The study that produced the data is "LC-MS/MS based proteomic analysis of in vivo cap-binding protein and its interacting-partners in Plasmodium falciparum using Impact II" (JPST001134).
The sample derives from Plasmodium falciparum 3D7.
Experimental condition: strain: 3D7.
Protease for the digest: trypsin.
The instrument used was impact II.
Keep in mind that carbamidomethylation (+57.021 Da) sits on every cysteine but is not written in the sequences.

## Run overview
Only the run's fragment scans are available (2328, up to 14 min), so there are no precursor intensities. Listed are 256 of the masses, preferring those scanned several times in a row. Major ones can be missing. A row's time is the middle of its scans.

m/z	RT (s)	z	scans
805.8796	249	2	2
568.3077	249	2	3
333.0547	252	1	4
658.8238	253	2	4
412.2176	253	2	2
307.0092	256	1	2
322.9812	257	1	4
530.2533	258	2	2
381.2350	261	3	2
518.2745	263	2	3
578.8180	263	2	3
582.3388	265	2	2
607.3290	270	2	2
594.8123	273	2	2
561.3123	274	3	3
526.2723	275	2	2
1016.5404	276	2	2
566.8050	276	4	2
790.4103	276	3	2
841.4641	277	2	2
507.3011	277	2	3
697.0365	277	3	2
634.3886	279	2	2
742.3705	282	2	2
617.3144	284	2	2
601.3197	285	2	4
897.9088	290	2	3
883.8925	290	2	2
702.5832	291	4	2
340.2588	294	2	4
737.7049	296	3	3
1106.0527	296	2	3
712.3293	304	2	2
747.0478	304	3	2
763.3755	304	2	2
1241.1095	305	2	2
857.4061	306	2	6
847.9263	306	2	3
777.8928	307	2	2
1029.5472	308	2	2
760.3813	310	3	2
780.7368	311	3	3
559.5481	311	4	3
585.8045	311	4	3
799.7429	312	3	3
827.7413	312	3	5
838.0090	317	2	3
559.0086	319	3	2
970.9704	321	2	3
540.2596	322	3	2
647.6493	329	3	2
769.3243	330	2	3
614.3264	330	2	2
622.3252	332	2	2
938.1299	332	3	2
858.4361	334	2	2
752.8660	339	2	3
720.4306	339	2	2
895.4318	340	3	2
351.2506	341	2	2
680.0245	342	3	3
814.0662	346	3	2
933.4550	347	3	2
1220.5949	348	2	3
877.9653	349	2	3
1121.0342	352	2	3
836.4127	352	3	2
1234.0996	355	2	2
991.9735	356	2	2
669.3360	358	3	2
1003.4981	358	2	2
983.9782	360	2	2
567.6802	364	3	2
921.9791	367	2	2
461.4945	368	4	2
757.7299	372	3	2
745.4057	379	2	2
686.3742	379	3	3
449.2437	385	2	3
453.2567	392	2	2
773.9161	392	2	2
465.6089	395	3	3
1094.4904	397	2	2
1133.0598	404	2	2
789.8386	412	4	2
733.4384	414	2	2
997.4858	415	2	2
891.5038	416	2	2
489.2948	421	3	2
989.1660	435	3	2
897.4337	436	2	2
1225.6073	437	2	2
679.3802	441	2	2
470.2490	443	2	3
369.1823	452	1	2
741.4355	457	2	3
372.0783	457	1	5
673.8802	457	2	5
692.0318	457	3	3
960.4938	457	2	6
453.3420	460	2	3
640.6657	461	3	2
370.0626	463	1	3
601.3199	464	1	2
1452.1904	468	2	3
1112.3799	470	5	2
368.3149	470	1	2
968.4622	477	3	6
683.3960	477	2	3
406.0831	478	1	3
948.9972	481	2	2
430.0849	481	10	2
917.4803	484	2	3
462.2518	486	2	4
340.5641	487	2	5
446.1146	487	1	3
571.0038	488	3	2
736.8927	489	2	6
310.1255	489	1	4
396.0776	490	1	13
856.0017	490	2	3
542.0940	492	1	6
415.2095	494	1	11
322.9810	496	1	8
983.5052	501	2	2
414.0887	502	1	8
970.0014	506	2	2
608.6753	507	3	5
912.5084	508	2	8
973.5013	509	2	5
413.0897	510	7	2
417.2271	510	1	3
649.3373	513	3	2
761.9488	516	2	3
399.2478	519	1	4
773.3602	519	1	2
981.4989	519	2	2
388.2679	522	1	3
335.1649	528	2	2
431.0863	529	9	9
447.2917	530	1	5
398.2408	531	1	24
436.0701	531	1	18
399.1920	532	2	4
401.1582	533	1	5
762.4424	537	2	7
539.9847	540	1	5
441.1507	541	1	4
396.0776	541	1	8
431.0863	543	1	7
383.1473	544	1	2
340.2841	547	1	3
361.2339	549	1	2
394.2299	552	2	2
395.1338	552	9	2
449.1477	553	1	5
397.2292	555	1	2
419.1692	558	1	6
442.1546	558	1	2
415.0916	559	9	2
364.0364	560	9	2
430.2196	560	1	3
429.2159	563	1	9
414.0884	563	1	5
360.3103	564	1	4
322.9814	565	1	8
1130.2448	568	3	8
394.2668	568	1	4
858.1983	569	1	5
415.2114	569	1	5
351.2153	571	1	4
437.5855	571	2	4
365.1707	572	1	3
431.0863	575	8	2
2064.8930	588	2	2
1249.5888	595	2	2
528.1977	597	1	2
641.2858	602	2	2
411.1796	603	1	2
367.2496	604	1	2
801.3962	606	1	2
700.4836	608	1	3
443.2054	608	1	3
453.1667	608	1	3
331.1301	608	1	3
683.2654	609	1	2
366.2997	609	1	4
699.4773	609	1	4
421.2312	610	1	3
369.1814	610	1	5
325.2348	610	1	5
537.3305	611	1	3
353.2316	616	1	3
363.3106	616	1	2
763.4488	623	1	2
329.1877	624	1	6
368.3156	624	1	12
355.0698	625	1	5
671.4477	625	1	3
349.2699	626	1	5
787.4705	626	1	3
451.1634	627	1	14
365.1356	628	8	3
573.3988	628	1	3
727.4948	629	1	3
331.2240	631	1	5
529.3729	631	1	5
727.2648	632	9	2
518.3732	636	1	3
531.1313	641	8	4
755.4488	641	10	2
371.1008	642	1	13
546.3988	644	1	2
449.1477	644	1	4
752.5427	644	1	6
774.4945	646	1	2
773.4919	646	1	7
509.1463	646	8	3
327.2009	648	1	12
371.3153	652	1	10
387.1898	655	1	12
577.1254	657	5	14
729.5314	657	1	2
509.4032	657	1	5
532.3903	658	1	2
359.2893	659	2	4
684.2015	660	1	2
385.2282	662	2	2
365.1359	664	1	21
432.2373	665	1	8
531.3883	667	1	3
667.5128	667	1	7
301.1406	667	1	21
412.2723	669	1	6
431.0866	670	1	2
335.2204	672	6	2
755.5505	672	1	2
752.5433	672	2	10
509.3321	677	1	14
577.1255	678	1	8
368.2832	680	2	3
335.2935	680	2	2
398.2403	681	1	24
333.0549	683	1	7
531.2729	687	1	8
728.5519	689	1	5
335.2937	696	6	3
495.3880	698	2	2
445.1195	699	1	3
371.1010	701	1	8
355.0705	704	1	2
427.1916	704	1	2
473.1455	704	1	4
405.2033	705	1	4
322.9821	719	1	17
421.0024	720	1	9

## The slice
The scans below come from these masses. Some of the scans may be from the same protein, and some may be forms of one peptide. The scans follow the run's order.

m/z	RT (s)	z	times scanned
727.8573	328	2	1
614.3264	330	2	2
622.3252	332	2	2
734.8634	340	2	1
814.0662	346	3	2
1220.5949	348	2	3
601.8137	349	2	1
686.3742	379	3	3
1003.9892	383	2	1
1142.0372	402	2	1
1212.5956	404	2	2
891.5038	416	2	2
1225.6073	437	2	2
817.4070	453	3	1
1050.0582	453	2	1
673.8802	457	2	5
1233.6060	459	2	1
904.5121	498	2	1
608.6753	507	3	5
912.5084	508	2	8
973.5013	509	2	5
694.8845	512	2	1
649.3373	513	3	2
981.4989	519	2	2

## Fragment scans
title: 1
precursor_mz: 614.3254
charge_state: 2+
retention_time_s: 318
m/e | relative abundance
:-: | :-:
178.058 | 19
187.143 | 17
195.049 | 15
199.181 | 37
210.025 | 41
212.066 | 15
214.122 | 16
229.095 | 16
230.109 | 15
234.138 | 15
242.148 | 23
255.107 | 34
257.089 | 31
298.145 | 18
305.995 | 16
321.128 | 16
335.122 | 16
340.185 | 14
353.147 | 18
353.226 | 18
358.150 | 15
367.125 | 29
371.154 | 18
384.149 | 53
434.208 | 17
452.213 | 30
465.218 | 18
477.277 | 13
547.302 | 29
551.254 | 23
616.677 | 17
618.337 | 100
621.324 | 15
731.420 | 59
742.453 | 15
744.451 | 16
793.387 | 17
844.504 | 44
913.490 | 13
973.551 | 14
Assigned peaks:
ion	m/z
y4	547.30
y5	618.34
y6	731.42
y7	844.50
y8	973.55
b2	255.11
b3	384.15
b3-NH3	367.13
Best match: (+26)-NNELIALVCR [0.85]; or something else [0.15]

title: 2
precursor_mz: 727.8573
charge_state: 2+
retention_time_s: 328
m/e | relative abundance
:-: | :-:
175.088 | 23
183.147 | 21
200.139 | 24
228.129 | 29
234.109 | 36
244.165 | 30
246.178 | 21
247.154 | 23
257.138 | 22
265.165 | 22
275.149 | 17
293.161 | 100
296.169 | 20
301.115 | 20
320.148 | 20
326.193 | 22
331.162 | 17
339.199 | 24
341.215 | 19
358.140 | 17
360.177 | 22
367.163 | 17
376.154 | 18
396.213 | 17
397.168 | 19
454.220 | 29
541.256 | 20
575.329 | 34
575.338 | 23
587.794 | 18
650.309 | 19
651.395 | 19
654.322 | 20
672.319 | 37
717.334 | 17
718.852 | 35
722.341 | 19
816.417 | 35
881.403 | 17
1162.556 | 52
Assigned peaks:
ion	m/z
y2	246.18
y5	575.33
y9	1162.56
y10++	650.31
b2	293.16
b5	717.33
b2-H2O	275.15
a2	265.17
precursor-H2O++	718.85
Best match: (ac)-LHFYNYPTMVK [0.80]; or something else [0.20]

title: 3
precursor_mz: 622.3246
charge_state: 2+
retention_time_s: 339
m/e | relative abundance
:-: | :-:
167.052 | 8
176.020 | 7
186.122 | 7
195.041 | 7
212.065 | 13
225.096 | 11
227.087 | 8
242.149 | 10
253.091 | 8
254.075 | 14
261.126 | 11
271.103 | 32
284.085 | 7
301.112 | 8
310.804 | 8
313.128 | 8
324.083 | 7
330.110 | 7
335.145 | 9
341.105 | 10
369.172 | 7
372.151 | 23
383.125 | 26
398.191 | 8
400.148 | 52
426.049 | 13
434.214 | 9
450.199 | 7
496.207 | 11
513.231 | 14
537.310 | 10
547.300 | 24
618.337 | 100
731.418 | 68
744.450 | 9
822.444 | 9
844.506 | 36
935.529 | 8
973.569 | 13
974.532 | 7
Relative to scan 1, the neutral mass is about 16.00 Da heavier. Shared peaks include scan 1's y4, y5, y6, y7 and y8. Shifted by that mass: that scan's b2 to 271.10, b3 to 400.15.
Assigned peaks:
ion	m/z
y2	335.15
y3	434.21
y4	547.30
y5	618.34
y6	731.42
y7	844.51
y8	973.57
b2	271.10
b3	400.15
b4	513.23
b2-H2O	253.09
b2-NH3	254.08
b3-NH3	383.13
b4-NH3	496.21
a3	372.15
Best match: (ac)-NNELIALVCR [0.85]; or something else [0.15]

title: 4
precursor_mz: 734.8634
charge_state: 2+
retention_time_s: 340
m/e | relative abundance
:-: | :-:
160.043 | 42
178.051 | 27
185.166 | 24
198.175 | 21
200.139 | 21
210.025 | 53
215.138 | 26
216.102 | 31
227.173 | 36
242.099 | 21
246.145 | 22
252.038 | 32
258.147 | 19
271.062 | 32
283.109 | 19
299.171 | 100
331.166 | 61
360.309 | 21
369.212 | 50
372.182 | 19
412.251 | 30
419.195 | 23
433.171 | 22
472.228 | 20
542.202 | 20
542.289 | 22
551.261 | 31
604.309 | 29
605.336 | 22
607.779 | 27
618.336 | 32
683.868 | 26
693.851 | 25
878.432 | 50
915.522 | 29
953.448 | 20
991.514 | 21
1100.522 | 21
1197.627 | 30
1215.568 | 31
Assigned peaks:
ion	m/z
y7	953.45
y8	1100.52
y9++	607.78
b3	369.21
a2	227.17
Best match: (ac)-LVNFCVEDFKR [0.30]; or something else [0.70]

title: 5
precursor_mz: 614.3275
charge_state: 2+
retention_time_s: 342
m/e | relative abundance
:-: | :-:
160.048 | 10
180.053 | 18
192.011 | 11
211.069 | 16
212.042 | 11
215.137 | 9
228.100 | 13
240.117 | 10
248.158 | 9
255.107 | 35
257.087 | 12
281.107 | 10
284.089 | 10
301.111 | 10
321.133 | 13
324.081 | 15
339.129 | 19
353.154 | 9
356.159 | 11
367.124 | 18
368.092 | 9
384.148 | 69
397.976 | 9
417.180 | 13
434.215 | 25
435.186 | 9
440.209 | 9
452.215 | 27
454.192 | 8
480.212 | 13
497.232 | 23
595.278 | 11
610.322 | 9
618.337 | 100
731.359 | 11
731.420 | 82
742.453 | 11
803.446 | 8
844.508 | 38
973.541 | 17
The same precursor as scan 1 and at about the same time. Shared peaks include scan 1's b2, b3, y5, y6, y7 and y8.
Assigned peaks:
ion	m/z
y3	434.22
y5	618.34
y6	731.42
y7	844.51
y8	973.54
b2	255.11
b3	384.15
b4	497.23
b5	610.32
b3-NH3	367.12
b4-NH3	480.21
a3	356.16
Best match: (+26)-NNELIALVCR [0.85]; or something else [0.15]

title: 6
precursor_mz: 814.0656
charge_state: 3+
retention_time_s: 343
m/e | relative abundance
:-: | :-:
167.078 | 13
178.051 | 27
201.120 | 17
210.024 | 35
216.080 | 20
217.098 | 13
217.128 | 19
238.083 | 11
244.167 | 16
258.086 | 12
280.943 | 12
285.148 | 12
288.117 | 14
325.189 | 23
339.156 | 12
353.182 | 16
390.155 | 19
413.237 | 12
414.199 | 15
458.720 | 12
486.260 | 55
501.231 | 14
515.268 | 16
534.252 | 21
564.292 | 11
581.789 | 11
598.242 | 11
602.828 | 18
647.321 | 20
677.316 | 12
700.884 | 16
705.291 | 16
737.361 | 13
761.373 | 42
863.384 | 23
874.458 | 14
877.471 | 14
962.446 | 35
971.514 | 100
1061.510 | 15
Assigned peaks:
ion	m/z
y5	534.25
y7	761.37
y8	874.46
y9	971.51
y9++	486.26
b8	863.38
b9	962.45
b10	1061.51
int PIN	325.19
Best match: IGDIM(ox)TTDVVTGSYPINLSDANK [0.90]

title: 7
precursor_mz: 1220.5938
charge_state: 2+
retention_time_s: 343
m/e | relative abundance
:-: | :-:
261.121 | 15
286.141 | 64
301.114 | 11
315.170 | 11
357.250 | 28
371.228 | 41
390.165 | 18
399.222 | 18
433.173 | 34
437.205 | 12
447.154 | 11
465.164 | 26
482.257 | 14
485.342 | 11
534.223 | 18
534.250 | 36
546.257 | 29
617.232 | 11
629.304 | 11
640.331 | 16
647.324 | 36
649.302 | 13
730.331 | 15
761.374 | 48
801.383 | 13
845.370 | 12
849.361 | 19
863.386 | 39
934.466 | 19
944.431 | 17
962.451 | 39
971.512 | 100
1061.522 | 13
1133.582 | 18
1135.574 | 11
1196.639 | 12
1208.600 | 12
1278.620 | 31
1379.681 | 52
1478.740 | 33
Same neutral mass as scan 6, in a different charge state and at about the same time. Recurring here: scan 6's b8, b9, b10, y5, y7 and y9.
Assigned peaks:
ion	m/z
y5	534.25
y6	647.32
y7	761.37
y9	971.51
y12	1278.62
y13	1379.68
y14	1478.74
b3	286.14
b4	399.22
b5	546.26
b8	863.39
b9	962.45
b10	1061.52
y3-NH3	315.17
b5-CH4SO	482.26
b6-H2O	629.30
b7-H2O	730.33
b8-H2O	845.37
b9-H2O	944.43
a4	371.23
int YP	261.12
int DAN	301.11
int GDIM(ox)	433.17
int M(ox)TTD	465.16
int PINLSD	640.33
Best match: IGDIM(ox)TTDVVTGSYPINLSDANK [0.99]

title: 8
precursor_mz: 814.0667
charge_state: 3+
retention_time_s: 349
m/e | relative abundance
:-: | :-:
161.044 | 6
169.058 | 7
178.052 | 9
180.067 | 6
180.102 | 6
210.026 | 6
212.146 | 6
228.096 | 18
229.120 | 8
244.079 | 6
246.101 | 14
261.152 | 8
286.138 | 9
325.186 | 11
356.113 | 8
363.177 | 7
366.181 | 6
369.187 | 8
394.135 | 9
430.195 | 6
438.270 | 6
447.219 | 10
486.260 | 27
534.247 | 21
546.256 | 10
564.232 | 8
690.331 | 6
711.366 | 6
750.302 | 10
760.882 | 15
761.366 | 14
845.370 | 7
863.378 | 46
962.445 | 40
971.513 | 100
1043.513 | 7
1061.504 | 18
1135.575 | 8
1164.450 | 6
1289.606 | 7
Same precursor as scan 6 and at about the same time. Shared peaks include that scan's b8, b9, b10, y5, y7, y9 and y9++.
Assigned peaks:
ion	m/z
y2	261.15
y4	447.22
y5	534.25
y7	761.37
y9	971.51
y9++	486.26
y13++	690.33
b3	286.14
b5	546.26
b8	863.38
b9	962.45
b10	1061.50
y4-NH3	430.20
b8-H2O	845.37
b10-H2O	1043.51
int PIN	325.19
int PINL	438.27
Best match: IGDIM(ox)TTDVVTGSYPINLSDANK [0.90]

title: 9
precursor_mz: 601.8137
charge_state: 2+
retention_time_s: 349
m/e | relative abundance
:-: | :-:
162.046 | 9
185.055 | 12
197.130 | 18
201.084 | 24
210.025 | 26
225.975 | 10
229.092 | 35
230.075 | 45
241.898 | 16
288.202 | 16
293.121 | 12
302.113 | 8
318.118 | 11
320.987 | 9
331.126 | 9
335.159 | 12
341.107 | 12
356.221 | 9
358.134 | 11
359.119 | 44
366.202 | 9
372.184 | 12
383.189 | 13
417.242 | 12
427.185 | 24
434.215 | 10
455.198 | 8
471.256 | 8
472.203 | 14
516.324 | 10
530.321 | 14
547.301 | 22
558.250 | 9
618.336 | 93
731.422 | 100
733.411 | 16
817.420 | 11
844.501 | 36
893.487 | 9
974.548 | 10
Relative to scan 1, this peptide measures about 25.02 Da lighter. Recurring here: scan 1's y4, y5, y6 and y7. Moved by the same mass: that scan's b3 to 359.12.
Assigned peaks:
ion	m/z
y3	434.22
y4	547.30
y5	618.34
y6	731.42
y7	844.50
b2	230.08
b3	359.12
b4	472.20
y2-NH3	318.12
b3-H2O	341.11
a3	331.13
Best match: N(deam)NELIALVCR [0.50]; or NN(deam)ELIALVCR [0.45]

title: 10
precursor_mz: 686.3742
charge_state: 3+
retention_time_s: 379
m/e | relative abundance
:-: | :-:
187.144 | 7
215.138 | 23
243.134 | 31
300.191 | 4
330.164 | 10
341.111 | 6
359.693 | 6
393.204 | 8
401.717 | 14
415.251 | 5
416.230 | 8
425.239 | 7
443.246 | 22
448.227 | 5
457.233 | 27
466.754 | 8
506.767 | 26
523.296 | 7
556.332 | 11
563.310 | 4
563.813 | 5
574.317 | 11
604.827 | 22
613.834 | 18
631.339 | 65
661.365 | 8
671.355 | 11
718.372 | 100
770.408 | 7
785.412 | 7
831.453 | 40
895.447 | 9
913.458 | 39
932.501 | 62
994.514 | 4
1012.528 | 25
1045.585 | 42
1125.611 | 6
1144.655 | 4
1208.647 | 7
Assigned peaks:
ion	m/z
y5	574.32
y6	631.34
y7	718.37
y8	831.45
y8++	416.23
y9	932.50
y9++	466.75
y10	1045.59
y10++	523.30
y11	1144.66
b2	243.13
b3	330.16
b4	443.25
b5	556.33
b6	671.36
b8	913.46
b9	1012.53
b10	1125.61
b4-H2O	425.24
b8-H2O	895.45
b9-H2O	994.51
b11-H2O	1208.65
a2	215.14
a4	415.25
Best match: IESILDNQVLTLSGGELQK [0.99]

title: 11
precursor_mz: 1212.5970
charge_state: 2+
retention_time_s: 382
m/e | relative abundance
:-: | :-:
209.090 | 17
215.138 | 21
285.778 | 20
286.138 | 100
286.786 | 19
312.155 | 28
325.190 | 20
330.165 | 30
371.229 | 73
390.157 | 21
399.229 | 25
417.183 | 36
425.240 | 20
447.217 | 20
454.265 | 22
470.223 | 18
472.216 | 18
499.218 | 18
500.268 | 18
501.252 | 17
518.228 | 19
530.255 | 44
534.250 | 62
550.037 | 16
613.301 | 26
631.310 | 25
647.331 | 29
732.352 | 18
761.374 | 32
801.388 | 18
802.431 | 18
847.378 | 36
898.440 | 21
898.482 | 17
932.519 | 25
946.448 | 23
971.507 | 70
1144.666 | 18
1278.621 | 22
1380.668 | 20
Relative to scan 7, the neutral mass is about 15.99 Da lighter. Shared peaks include scan 7's b3, y5, y6, y7, y9 and y12. Shifted by that mass: scan 7's b5 to 530.26, b8 to 847.38, b9 to 946.45.
Assigned peaks:
ion	m/z
y4	447.22
y5	534.25
y6	647.33
y7	761.37
y9	971.51
y12	1278.62
b3	286.14
b5	530.26
b6	631.31
b7	732.35
b8	847.38
b9	946.45
b6-H2O	613.30
Best match: IGDIMTTDVVTGSYPINLSDANK [0.99]

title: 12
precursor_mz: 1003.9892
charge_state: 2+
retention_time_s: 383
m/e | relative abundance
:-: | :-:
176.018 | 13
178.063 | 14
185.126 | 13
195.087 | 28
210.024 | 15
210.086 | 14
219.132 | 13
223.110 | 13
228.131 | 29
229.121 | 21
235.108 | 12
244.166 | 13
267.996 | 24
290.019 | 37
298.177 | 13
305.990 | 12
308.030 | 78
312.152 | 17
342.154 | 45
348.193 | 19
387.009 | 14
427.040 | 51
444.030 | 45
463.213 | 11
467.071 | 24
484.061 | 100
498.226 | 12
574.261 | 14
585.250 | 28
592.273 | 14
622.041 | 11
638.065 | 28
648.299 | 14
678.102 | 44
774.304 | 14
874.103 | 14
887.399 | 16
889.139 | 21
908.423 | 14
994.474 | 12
Assigned peaks: no assignments
Best match: not identified

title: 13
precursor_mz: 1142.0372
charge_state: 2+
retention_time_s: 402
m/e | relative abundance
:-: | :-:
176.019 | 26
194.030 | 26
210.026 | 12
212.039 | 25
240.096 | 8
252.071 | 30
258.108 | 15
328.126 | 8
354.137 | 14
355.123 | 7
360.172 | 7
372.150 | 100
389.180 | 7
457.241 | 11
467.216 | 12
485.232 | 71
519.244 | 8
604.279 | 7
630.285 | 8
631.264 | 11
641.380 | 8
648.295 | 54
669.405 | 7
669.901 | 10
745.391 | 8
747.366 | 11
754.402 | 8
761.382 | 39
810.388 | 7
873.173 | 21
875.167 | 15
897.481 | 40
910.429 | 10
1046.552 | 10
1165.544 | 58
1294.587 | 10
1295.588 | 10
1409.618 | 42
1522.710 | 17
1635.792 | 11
Assigned peaks:
ion	m/z
y4	519.24
y6	747.37
y7	910.43
y10	1165.54
y11	1294.59
y12	1409.62
y13	1522.71
y14	1635.79
b2	258.11
b3	372.15
b4	485.23
b5	648.30
b6	761.38
b2-H2O	240.10
b3-H2O	354.14
b3-NH3	355.12
b4-H2O	467.22
b5-H2O	630.29
b5-NH3	631.26
a4	457.24
y11 isotope	1295.59
Best match: (ac)-NTNIYLIDEPSAYLDSEQR [0.90]

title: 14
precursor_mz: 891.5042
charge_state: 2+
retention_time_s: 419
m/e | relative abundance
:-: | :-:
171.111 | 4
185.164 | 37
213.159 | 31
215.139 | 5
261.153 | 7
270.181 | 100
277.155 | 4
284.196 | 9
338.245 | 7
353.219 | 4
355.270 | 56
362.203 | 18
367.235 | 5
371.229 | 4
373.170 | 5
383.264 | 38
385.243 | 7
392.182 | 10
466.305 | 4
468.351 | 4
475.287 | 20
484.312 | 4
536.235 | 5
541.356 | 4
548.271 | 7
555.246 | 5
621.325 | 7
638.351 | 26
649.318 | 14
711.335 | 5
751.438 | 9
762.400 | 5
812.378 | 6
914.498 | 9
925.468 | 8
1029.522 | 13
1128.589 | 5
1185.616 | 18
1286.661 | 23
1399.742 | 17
Assigned peaks:
ion	m/z
y2	261.15
y3	362.20
y4	475.29
y5	638.35
y6	751.44
y7	914.50
y8	1029.52
y9	1128.59
y10	1185.62
y11	1286.66
y12	1399.74
b2	213.16
b3	270.18
b4	383.26
y5-NH3	621.33
a2	185.16
a4	355.27
int GI	171.11
int IT	215.14
int YL	277.16
int GII	284.20
int ITGV	371.23
int TGVD	373.17
int GIIT	385.24
int DYL	392.18
int DYLY	555.25
Best match: LVGIITGVDYLYLTNK [0.99]

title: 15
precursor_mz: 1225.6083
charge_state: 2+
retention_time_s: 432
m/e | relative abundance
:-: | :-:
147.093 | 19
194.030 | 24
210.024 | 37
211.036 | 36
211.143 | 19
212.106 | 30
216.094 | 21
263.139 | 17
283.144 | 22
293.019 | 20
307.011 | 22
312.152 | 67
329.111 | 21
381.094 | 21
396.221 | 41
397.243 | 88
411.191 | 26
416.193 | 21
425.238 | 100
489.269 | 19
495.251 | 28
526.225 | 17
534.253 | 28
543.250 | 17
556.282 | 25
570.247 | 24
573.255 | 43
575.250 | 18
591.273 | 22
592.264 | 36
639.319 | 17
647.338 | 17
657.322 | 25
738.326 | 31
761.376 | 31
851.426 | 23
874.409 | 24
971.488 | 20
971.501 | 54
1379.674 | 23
Assigned peaks:
ion	m/z
y5	534.25
y6	647.34
y7	761.38
y9	971.50
y13	1379.67
b3	312.15
b4	425.24
b5	556.28
b6	657.32
b6-H2O	639.32
a4	397.24
Best match: (+26)-IGDIMTTDVVTGSYPINLSDANK [0.40]; or something else [0.60]

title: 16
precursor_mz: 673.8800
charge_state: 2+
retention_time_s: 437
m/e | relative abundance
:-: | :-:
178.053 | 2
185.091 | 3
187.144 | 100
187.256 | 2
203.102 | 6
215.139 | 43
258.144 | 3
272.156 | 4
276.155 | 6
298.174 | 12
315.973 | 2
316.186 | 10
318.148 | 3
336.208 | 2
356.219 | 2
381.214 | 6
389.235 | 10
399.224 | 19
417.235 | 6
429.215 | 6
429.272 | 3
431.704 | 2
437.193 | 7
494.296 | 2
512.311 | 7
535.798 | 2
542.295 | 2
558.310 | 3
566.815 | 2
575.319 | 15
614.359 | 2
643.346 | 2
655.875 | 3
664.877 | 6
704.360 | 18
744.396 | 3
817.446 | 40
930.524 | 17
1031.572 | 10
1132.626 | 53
Assigned peaks:
ion	m/z
y2	276.16
y3	389.24
y4	575.32
y5	704.36
y6	817.45
y7	930.52
y8	1031.57
y9	1132.63
y9++	566.82
b2	215.14
b3	316.19
b4	417.24
y2-H2O	258.14
y10-H2O++	614.36
b3-H2O	298.17
b4-H2O	399.22
b5-H2O	512.31
a2	187.14
precursor-H2O++	664.88
int TT-H2O	185.09
int TT	203.10
int ILE	356.22
int LEW	429.22
int ITTI	429.27
int ILEW	542.30
Best match: TITTILEWLEK [0.99]

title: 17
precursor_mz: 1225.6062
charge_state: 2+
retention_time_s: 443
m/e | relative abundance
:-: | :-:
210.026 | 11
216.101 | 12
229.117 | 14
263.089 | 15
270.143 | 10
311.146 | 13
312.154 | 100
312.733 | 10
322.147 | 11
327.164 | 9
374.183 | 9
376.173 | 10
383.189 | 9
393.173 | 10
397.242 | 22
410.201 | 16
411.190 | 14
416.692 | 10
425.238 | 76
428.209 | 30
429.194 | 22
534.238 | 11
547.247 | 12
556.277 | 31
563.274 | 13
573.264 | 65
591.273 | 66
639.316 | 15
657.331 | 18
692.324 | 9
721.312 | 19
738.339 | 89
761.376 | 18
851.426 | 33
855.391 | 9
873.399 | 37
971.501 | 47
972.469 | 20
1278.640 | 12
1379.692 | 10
Assigned peaks:
ion	m/z
y7	761.38
y9	971.50
y12	1278.64
y13	1379.69
b3	312.15
b4	425.24
b5	556.28
b6	657.33
b8	873.40
b9	972.47
b6-H2O	639.32
b8-H2O	855.39
a4	397.24
int DI	229.12
Best match: (+26)-IGDIMTTDVVTGSYPINLSDANK [0.40]; or something else [0.60]

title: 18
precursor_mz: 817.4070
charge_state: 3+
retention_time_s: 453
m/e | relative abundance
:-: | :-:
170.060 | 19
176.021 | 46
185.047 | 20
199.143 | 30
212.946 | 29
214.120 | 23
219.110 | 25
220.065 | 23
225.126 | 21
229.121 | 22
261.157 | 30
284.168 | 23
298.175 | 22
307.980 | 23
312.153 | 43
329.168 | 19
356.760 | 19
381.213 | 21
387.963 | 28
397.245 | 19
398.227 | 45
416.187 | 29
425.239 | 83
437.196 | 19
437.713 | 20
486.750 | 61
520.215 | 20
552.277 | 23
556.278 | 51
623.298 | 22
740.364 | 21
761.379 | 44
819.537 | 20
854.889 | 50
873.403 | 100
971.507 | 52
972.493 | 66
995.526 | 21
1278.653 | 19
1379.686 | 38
Assigned peaks:
ion	m/z
y2	261.16
y7	761.38
y9	971.51
y12	1278.65
y13	1379.69
b3	312.15
b4	425.24
b5	556.28
b8	873.40
b7-H2O	740.36
a4	397.25
Best match: (+26)-IGDIMTTDVVTGSYPINLSDANK [0.40]; or something else [0.60]

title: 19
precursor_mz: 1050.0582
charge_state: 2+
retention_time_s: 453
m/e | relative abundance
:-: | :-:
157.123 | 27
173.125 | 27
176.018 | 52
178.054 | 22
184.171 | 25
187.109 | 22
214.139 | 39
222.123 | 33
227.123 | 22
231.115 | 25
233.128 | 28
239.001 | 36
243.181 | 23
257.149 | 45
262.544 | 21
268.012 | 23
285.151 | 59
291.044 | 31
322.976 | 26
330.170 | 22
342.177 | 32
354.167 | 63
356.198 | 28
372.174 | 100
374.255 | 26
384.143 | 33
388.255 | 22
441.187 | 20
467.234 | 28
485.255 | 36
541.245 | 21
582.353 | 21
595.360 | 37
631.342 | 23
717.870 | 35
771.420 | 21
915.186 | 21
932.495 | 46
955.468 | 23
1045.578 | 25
Assigned peaks:
ion	m/z
y3	388.26
y6	631.34
y9	932.50
y10	1045.58
b3	372.17
b4	485.26
b8	955.47
b3-H2O	354.17
a2	257.15
int NQV	342.18
Best match: (ac)-IESILDNQVLTLSGGELQK [0.40]; or something else [0.60]

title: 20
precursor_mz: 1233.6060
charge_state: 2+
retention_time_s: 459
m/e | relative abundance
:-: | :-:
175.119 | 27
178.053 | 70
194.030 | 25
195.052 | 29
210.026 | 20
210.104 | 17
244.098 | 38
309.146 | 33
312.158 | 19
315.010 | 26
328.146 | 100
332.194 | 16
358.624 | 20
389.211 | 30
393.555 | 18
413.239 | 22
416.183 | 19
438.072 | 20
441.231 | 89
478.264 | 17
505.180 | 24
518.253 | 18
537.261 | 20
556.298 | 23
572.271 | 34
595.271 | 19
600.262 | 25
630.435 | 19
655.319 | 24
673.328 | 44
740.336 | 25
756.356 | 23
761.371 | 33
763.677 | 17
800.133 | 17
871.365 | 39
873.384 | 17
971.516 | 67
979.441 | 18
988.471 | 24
Assigned peaks:
ion	m/z
y3	332.19
y7	761.37
y9	971.52
b3	328.15
b4	441.23
b5	572.27
b6	673.33
b9	988.47
b6-H2O	655.32
b7-H2O	756.36
a4	413.24
Best match: (ac)-IGDIMTTDVVTGSYPINLSDANK [0.40]; or something else [0.60]

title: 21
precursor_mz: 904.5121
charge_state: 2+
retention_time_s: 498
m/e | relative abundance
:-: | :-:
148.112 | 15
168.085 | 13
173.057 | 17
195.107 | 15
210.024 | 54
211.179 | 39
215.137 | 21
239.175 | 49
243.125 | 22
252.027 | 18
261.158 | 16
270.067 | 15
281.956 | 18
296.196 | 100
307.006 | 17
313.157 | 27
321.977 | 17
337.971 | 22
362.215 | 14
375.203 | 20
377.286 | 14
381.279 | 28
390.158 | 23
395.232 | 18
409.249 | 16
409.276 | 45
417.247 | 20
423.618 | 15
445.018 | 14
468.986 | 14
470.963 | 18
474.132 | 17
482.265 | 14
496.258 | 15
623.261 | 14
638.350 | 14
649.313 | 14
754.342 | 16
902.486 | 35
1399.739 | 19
Assigned peaks:
ion	m/z
y2	261.16
y5	638.35
y12	1399.74
b2	239.18
b3	296.20
b4	409.28
a2	211.18
Best match: (+26)-LVGIITGVDYLYLTNK [0.40]; or something else [0.60]

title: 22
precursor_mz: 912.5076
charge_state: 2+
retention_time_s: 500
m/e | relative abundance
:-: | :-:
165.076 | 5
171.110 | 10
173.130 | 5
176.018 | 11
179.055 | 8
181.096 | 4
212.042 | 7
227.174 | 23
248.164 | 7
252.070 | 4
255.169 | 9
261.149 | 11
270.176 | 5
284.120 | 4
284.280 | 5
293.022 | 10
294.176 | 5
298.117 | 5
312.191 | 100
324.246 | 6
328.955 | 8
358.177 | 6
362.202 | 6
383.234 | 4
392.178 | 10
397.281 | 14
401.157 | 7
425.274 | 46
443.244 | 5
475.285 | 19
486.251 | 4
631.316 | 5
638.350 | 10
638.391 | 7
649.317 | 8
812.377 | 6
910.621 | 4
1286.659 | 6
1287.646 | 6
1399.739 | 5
Assigned peaks:
ion	m/z
y3	362.20
y4	475.29
y5	638.35
y11	1286.66
y12	1399.74
b2	255.17
b3	312.19
b4	425.27
b3-H2O	294.18
a2	227.17
a4	397.28
int GI	171.11
int DYL	392.18
Best match: (ac)-LVGIITGVDYLYLTNK [0.40]; or something else [0.60]

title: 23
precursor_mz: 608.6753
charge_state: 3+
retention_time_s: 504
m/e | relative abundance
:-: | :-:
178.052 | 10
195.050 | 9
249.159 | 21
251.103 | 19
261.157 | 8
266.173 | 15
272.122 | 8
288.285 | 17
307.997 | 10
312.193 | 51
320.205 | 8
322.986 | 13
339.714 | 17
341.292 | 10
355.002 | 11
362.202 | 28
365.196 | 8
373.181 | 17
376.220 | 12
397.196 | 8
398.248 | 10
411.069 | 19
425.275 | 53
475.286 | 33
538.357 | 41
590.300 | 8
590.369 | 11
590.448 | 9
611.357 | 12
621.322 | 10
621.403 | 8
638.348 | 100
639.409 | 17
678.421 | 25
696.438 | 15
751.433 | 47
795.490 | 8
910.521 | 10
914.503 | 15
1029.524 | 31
Relative to scan 14, the neutral mass is about 42.01 Da heavier. Recurring here: scan 14's y2, y3, y4, y5, y6, y7 and y8. Shifted by that mass: scan 14's b3 to 312.19, b4 to 425.28.
Assigned peaks:
ion	m/z
y2	261.16
y3	362.20
y4	475.29
y5	638.35
y6	751.43
y6++	376.22
y7	914.50
y8	1029.52
b3	312.19
b4	425.28
b5	538.36
b6	639.41
b7	696.44
b8	795.49
b9	910.52
y5-NH3	621.32
b6-H2O	621.40
b7-H2O	678.42
int GVD	272.12
Best match: (ac)-LVGIITGVDYLYLTNK [0.90]

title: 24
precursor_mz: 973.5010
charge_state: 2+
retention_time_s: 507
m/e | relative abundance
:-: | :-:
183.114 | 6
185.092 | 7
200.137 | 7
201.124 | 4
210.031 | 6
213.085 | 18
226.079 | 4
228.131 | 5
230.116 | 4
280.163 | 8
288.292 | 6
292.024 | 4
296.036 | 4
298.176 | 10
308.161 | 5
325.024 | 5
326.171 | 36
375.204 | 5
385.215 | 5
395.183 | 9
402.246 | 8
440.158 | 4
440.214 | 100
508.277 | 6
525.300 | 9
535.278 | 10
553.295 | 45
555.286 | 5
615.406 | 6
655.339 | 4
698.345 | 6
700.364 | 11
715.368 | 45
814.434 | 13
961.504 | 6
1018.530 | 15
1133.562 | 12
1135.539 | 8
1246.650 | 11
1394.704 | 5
Assigned peaks:
ion	m/z
y3	402.25
y6	715.37
y7	814.43
y8	961.50
y9	1018.53
y10	1133.56
y11	1246.65
b2	213.09
b3	326.17
b4	440.21
b5	553.30
b6	700.36
y3-NH3	385.22
y6-NH3	698.35
b3-H2O	308.16
b5-H2O	535.28
a2	185.09
a3	298.18
a5	525.30
int IN-CO	200.14
int IN	228.13
int NIF	375.20
Best match: (+26)-EGINIFLDGFVPTDNLR [0.90]

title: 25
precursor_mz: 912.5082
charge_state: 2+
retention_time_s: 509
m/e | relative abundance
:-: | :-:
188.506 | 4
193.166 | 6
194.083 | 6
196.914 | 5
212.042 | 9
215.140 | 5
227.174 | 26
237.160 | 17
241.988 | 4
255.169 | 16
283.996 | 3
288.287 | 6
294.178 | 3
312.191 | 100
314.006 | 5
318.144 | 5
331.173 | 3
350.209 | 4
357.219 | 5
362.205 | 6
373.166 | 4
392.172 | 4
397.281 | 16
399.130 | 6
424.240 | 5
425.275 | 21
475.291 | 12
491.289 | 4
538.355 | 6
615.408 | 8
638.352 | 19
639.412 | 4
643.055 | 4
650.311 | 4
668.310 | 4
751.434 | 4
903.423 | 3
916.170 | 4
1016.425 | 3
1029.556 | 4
Same neutral mass as scan 23, at another charge and at about the same time. Recurring here: that scan's b3, b4, b5, b6, y3, y4, y5 and y6.
Assigned peaks:
ion	m/z
y3	362.21
y4	475.29
y5	638.35
y6	751.43
b2	255.17
b3	312.19
b4	425.28
b5	538.36
b6	639.41
b2-H2O	237.16
b3-H2O	294.18
a2	227.17
a4	397.28
int IT	215.14
int LYLT	491.29
Best match: (ac)-LVGIITGVDYLYLTNK [0.90]

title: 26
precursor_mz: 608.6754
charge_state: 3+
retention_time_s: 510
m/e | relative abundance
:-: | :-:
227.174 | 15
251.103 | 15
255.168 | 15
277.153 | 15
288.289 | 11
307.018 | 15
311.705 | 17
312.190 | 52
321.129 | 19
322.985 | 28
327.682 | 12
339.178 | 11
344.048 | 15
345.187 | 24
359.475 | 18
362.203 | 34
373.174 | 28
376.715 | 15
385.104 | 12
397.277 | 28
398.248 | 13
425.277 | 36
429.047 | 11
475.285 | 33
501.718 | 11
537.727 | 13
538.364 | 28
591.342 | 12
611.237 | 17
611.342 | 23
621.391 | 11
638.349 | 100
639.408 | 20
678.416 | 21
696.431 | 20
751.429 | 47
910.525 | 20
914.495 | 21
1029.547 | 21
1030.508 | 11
The same precursor as scan 23 and at about the same time. Recurring here: scan 23's b6, b7, b9, y3, y4, y5, y6 and y7.
Assigned peaks:
ion	m/z
y3	362.20
y4	475.29
y5	638.35
y6	751.43
y7	914.50
b2	255.17
b3	312.19
b4	425.28
b5	538.36
b6	639.41
b7	696.43
b9	910.53
b6-H2O	621.39
b7-H2O	678.42
a2	227.17
int YL	277.15
int TGVD	373.17
Best match: (ac)-LVGIITGVDYLYLTNK [0.90]

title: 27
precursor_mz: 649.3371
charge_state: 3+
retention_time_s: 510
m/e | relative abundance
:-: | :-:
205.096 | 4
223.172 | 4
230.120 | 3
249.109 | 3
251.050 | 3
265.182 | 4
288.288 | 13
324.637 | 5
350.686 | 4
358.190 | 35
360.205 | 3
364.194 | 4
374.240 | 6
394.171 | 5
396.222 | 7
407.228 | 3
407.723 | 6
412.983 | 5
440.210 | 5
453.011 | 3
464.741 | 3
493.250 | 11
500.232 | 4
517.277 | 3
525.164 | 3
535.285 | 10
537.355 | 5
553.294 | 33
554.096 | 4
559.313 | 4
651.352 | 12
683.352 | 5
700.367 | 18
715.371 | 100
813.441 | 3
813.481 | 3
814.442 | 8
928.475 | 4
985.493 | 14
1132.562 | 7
Same neutral mass as scan 24, at another charge and at about the same time. The peaks in common include scan 24's b4, b5, b6, y6 and y7.
Assigned peaks:
ion	m/z
y4	517.28
y6	715.37
y6++	358.19
y7	814.44
y7++	407.72
b4	440.21
b5	553.29
b6	700.37
b7	813.44
b8	928.48
b9	985.49
b10	1132.56
b5-H2O	535.29
int GF	205.10
int IFL	374.24
Best match: (+26)-EGINIFLDGFVPTDNLR [0.90]

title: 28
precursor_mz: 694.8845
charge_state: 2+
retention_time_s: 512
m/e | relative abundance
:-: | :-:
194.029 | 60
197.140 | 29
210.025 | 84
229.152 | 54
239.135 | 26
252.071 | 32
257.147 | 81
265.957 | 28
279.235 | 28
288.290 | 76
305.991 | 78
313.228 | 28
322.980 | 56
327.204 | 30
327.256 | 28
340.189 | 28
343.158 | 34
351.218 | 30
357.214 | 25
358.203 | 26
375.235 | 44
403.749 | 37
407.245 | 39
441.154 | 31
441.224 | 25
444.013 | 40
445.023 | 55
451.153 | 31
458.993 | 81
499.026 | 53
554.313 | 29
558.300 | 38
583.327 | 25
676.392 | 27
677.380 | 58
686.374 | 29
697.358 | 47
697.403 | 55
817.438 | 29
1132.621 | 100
Assigned peaks: no assignments
Best match: unassigned

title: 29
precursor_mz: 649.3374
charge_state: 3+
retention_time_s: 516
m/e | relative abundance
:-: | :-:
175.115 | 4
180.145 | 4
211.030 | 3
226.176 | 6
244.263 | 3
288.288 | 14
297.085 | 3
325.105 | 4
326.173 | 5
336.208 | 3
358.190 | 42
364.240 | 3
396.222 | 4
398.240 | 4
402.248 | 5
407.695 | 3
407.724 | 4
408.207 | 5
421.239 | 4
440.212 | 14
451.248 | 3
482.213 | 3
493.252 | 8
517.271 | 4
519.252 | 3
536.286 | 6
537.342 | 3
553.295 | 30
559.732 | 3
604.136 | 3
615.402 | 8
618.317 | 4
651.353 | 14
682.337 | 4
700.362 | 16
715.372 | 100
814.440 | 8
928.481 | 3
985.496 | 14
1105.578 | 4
The same precursor as scan 27 and at about the same time. Recurring here: scan 27's b6, b8, b9, y4, y6, y6++, y7 and y7++.
Assigned peaks:
ion	m/z
y3	402.25
y4	517.27
y5	618.32
y6	715.37
y6++	358.19
y7	814.44
y7++	407.72
b3	326.17
b4	440.21
b5	553.30
b6	700.36
b8	928.48
b9	985.50
int GINI	398.24
Best match: (+26)-EGINIFLDGFVPTDNLR [0.90]

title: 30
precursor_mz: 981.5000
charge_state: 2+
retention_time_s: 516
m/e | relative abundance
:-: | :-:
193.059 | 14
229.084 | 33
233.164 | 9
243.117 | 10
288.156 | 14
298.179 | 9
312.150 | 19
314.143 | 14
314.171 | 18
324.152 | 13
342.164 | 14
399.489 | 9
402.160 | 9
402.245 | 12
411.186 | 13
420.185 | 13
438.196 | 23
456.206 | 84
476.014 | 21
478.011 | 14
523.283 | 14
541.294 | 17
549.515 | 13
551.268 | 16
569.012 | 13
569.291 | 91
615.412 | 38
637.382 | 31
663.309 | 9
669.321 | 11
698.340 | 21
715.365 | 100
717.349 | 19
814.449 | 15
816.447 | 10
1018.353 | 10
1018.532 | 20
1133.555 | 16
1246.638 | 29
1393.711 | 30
Compared with scan 29, this peptide measures about 16.00 Da heavier. Shared peaks include that scan's y3, y6 and y7. Moved by the same mass: that scan's b3 to 342.16, b4 to 456.21, b5 to 569.29.
Assigned peaks:
ion	m/z
y3	402.25
y6	715.37
y7	814.45
y9	1018.53
y10	1133.56
y11	1246.64
y12	1393.71
b2	229.08
b3	342.16
b4	456.21
b5	569.29
b3-H2O	324.15
b4-H2O	438.20
b6-H2O	698.34
a3	314.17
a5	541.29
Best match: (ac)-EGINIFLDGFVPTDNLR [0.90]

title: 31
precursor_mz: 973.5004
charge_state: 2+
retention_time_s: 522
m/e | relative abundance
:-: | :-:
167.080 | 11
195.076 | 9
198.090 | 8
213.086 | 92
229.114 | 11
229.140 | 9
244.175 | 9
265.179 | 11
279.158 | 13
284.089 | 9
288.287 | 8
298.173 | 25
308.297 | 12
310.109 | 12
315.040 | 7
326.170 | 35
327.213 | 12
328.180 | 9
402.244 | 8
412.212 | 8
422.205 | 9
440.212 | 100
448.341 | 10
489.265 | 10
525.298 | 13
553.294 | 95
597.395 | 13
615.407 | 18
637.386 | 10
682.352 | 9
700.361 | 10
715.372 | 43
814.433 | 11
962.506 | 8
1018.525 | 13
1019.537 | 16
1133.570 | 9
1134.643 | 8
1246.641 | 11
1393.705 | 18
Same precursor as scan 24 and at about the same time. Recurring here: scan 24's b5, b6, y3, y6, y7, y9, y10 and y11.
Assigned peaks:
ion	m/z
y3	402.24
y6	715.37
y7	814.43
y9	1018.53
y10	1133.57
y11	1246.64
y12	1393.71
b2	213.09
b3	326.17
b4	440.21
b5	553.29
b6	700.36
b2-H2O	195.08
b4-H2O	422.21
b6-H2O	682.35
a3	298.17
a5	525.30
int IFLD	489.27
y9 isotope	1019.54
Best match: (+26)-EGINIFLDGFVPTDNLR [0.90]

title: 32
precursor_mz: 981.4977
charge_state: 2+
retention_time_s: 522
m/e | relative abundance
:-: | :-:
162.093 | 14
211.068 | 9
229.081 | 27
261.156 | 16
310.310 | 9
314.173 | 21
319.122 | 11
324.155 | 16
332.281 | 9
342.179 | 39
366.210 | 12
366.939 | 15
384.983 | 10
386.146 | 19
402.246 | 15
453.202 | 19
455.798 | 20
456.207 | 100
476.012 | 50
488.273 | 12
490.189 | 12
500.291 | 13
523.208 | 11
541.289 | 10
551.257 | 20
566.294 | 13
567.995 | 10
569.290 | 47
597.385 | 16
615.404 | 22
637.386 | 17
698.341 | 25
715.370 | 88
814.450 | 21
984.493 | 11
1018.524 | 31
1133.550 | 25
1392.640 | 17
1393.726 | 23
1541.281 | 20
Same precursor as scan 30 and at about the same time. Recurring here: scan 30's b4, b5, y3, y6, y7, y9, y10 and y12.
Assigned peaks:
ion	m/z
y3	402.25
y6	715.37
y7	814.45
y9	1018.52
y10	1133.55
y12	1393.73
b2	229.08
b4	456.21
b5	569.29
b2-H2O	211.07
b3-H2O	324.16
b6-H2O	698.34
a3	314.17
Best match: (ac)-EGINIFLDGFVPTDNLR [0.90]

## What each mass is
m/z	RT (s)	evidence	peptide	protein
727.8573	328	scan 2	(ac)-LHFYNYPTMVK (uncertain)	ABC transporter E family member 1, putative (Q8I6Z4), if the peptide is right
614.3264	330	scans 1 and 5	(+26)-NNELIALVCR	Inosine-5'-monophosphate dehydrogenase (Q8I2U5)
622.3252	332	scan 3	(ac)-NNELIALVCR	Inosine-5'-monophosphate dehydrogenase (Q8I2U5)
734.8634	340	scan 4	(ac)-LVNFCVEDFKR (only a guess)	Heat shock 70 kDa protein (P11144), if the peptide is right
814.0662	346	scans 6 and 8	IGDIM(ox)TTDVVTGSYPINLSDANK	Inosine-5'-monophosphate dehydrogenase (Q8I2U5)
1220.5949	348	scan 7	IGDIM(ox)TTDVVTGSYPINLSDANK	Inosine-5'-monophosphate dehydrogenase (Q8I2U5)
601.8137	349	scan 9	N(deam)NELIALVCR (site uncertain)	Inosine-5'-monophosphate dehydrogenase (Q8I2U5)
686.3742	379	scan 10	IESILDNQVLTLSGGELQK	ABC transporter E family member 1, putative (Q8I6Z4)
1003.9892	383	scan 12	no label	-
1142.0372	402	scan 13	(ac)-NTNIYLIDEPSAYLDSEQR	ABC transporter E family member 1, putative (Q8I6Z4)
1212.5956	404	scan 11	IGDIMTTDVVTGSYPINLSDANK	Inosine-5'-monophosphate dehydrogenase (Q8I2U5)
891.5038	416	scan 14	LVGIITGVDYLYLTNK	Inosine-5'-monophosphate dehydrogenase (Q8I2U5)
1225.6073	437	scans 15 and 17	(+26)-IGDIMTTDVVTGSYPINLSDANK (only a guess)	Inosine-5'-monophosphate dehydrogenase (Q8I2U5), if the peptide is right
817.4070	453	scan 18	(+26)-IGDIMTTDVVTGSYPINLSDANK (only a guess)	Inosine-5'-monophosphate dehydrogenase (Q8I2U5), if the peptide is right
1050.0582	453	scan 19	(ac)-IESILDNQVLTLSGGELQK (only a guess)	ABC transporter E family member 1, putative (Q8I6Z4), if the peptide is right
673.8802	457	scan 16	TITTILEWLEK	Heat shock 70 kDa protein (P11144)
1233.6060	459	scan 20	(ac)-IGDIMTTDVVTGSYPINLSDANK (only a guess)	Inosine-5'-monophosphate dehydrogenase (Q8I2U5), if the peptide is right
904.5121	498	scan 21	(+26)-LVGIITGVDYLYLTNK (only a guess)	Inosine-5'-monophosphate dehydrogenase (Q8I2U5), if the peptide is right
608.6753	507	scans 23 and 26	(ac)-LVGIITGVDYLYLTNK	Inosine-5'-monophosphate dehydrogenase (Q8I2U5)
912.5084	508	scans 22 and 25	(ac)-LVGIITGVDYLYLTNK	Inosine-5'-monophosphate dehydrogenase (Q8I2U5)
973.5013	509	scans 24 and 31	(+26)-EGINIFLDGFVPTDNLR	ABC transporter E family member 1, putative (Q8I6Z4)
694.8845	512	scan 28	no label	-
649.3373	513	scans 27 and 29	(+26)-EGINIFLDGFVPTDNLR	ABC transporter E family member 1, putative (Q8I6Z4)
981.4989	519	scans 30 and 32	(ac)-EGINIFLDGFVPTDNLR	ABC transporter E family member 1, putative (Q8I6Z4)

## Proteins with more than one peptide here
- Scans 1, 3, 5, 6, 7, 8, 9, 11, 14, 23, 25 and 26: 3 peptides of Inosine-5'-monophosphate dehydrogenase (PF3D7_0920800, Q8I2U5). These scans cover residues 141-156, 160-182 and 198-207 of its 510 residues. Scans 15, 17, 18, 20, 21 and 22 may belong here too.
- Scans 10, 13, 24, 27, 29, 30, 31 and 32: 3 peptides of ABC transporter E family member 1, putative (PF3D7_1368200, Q8I6Z4). These scans cover residues 322-338, 471-489 and 499-517 of its 619 residues. Scans 2 and 19 may belong here too.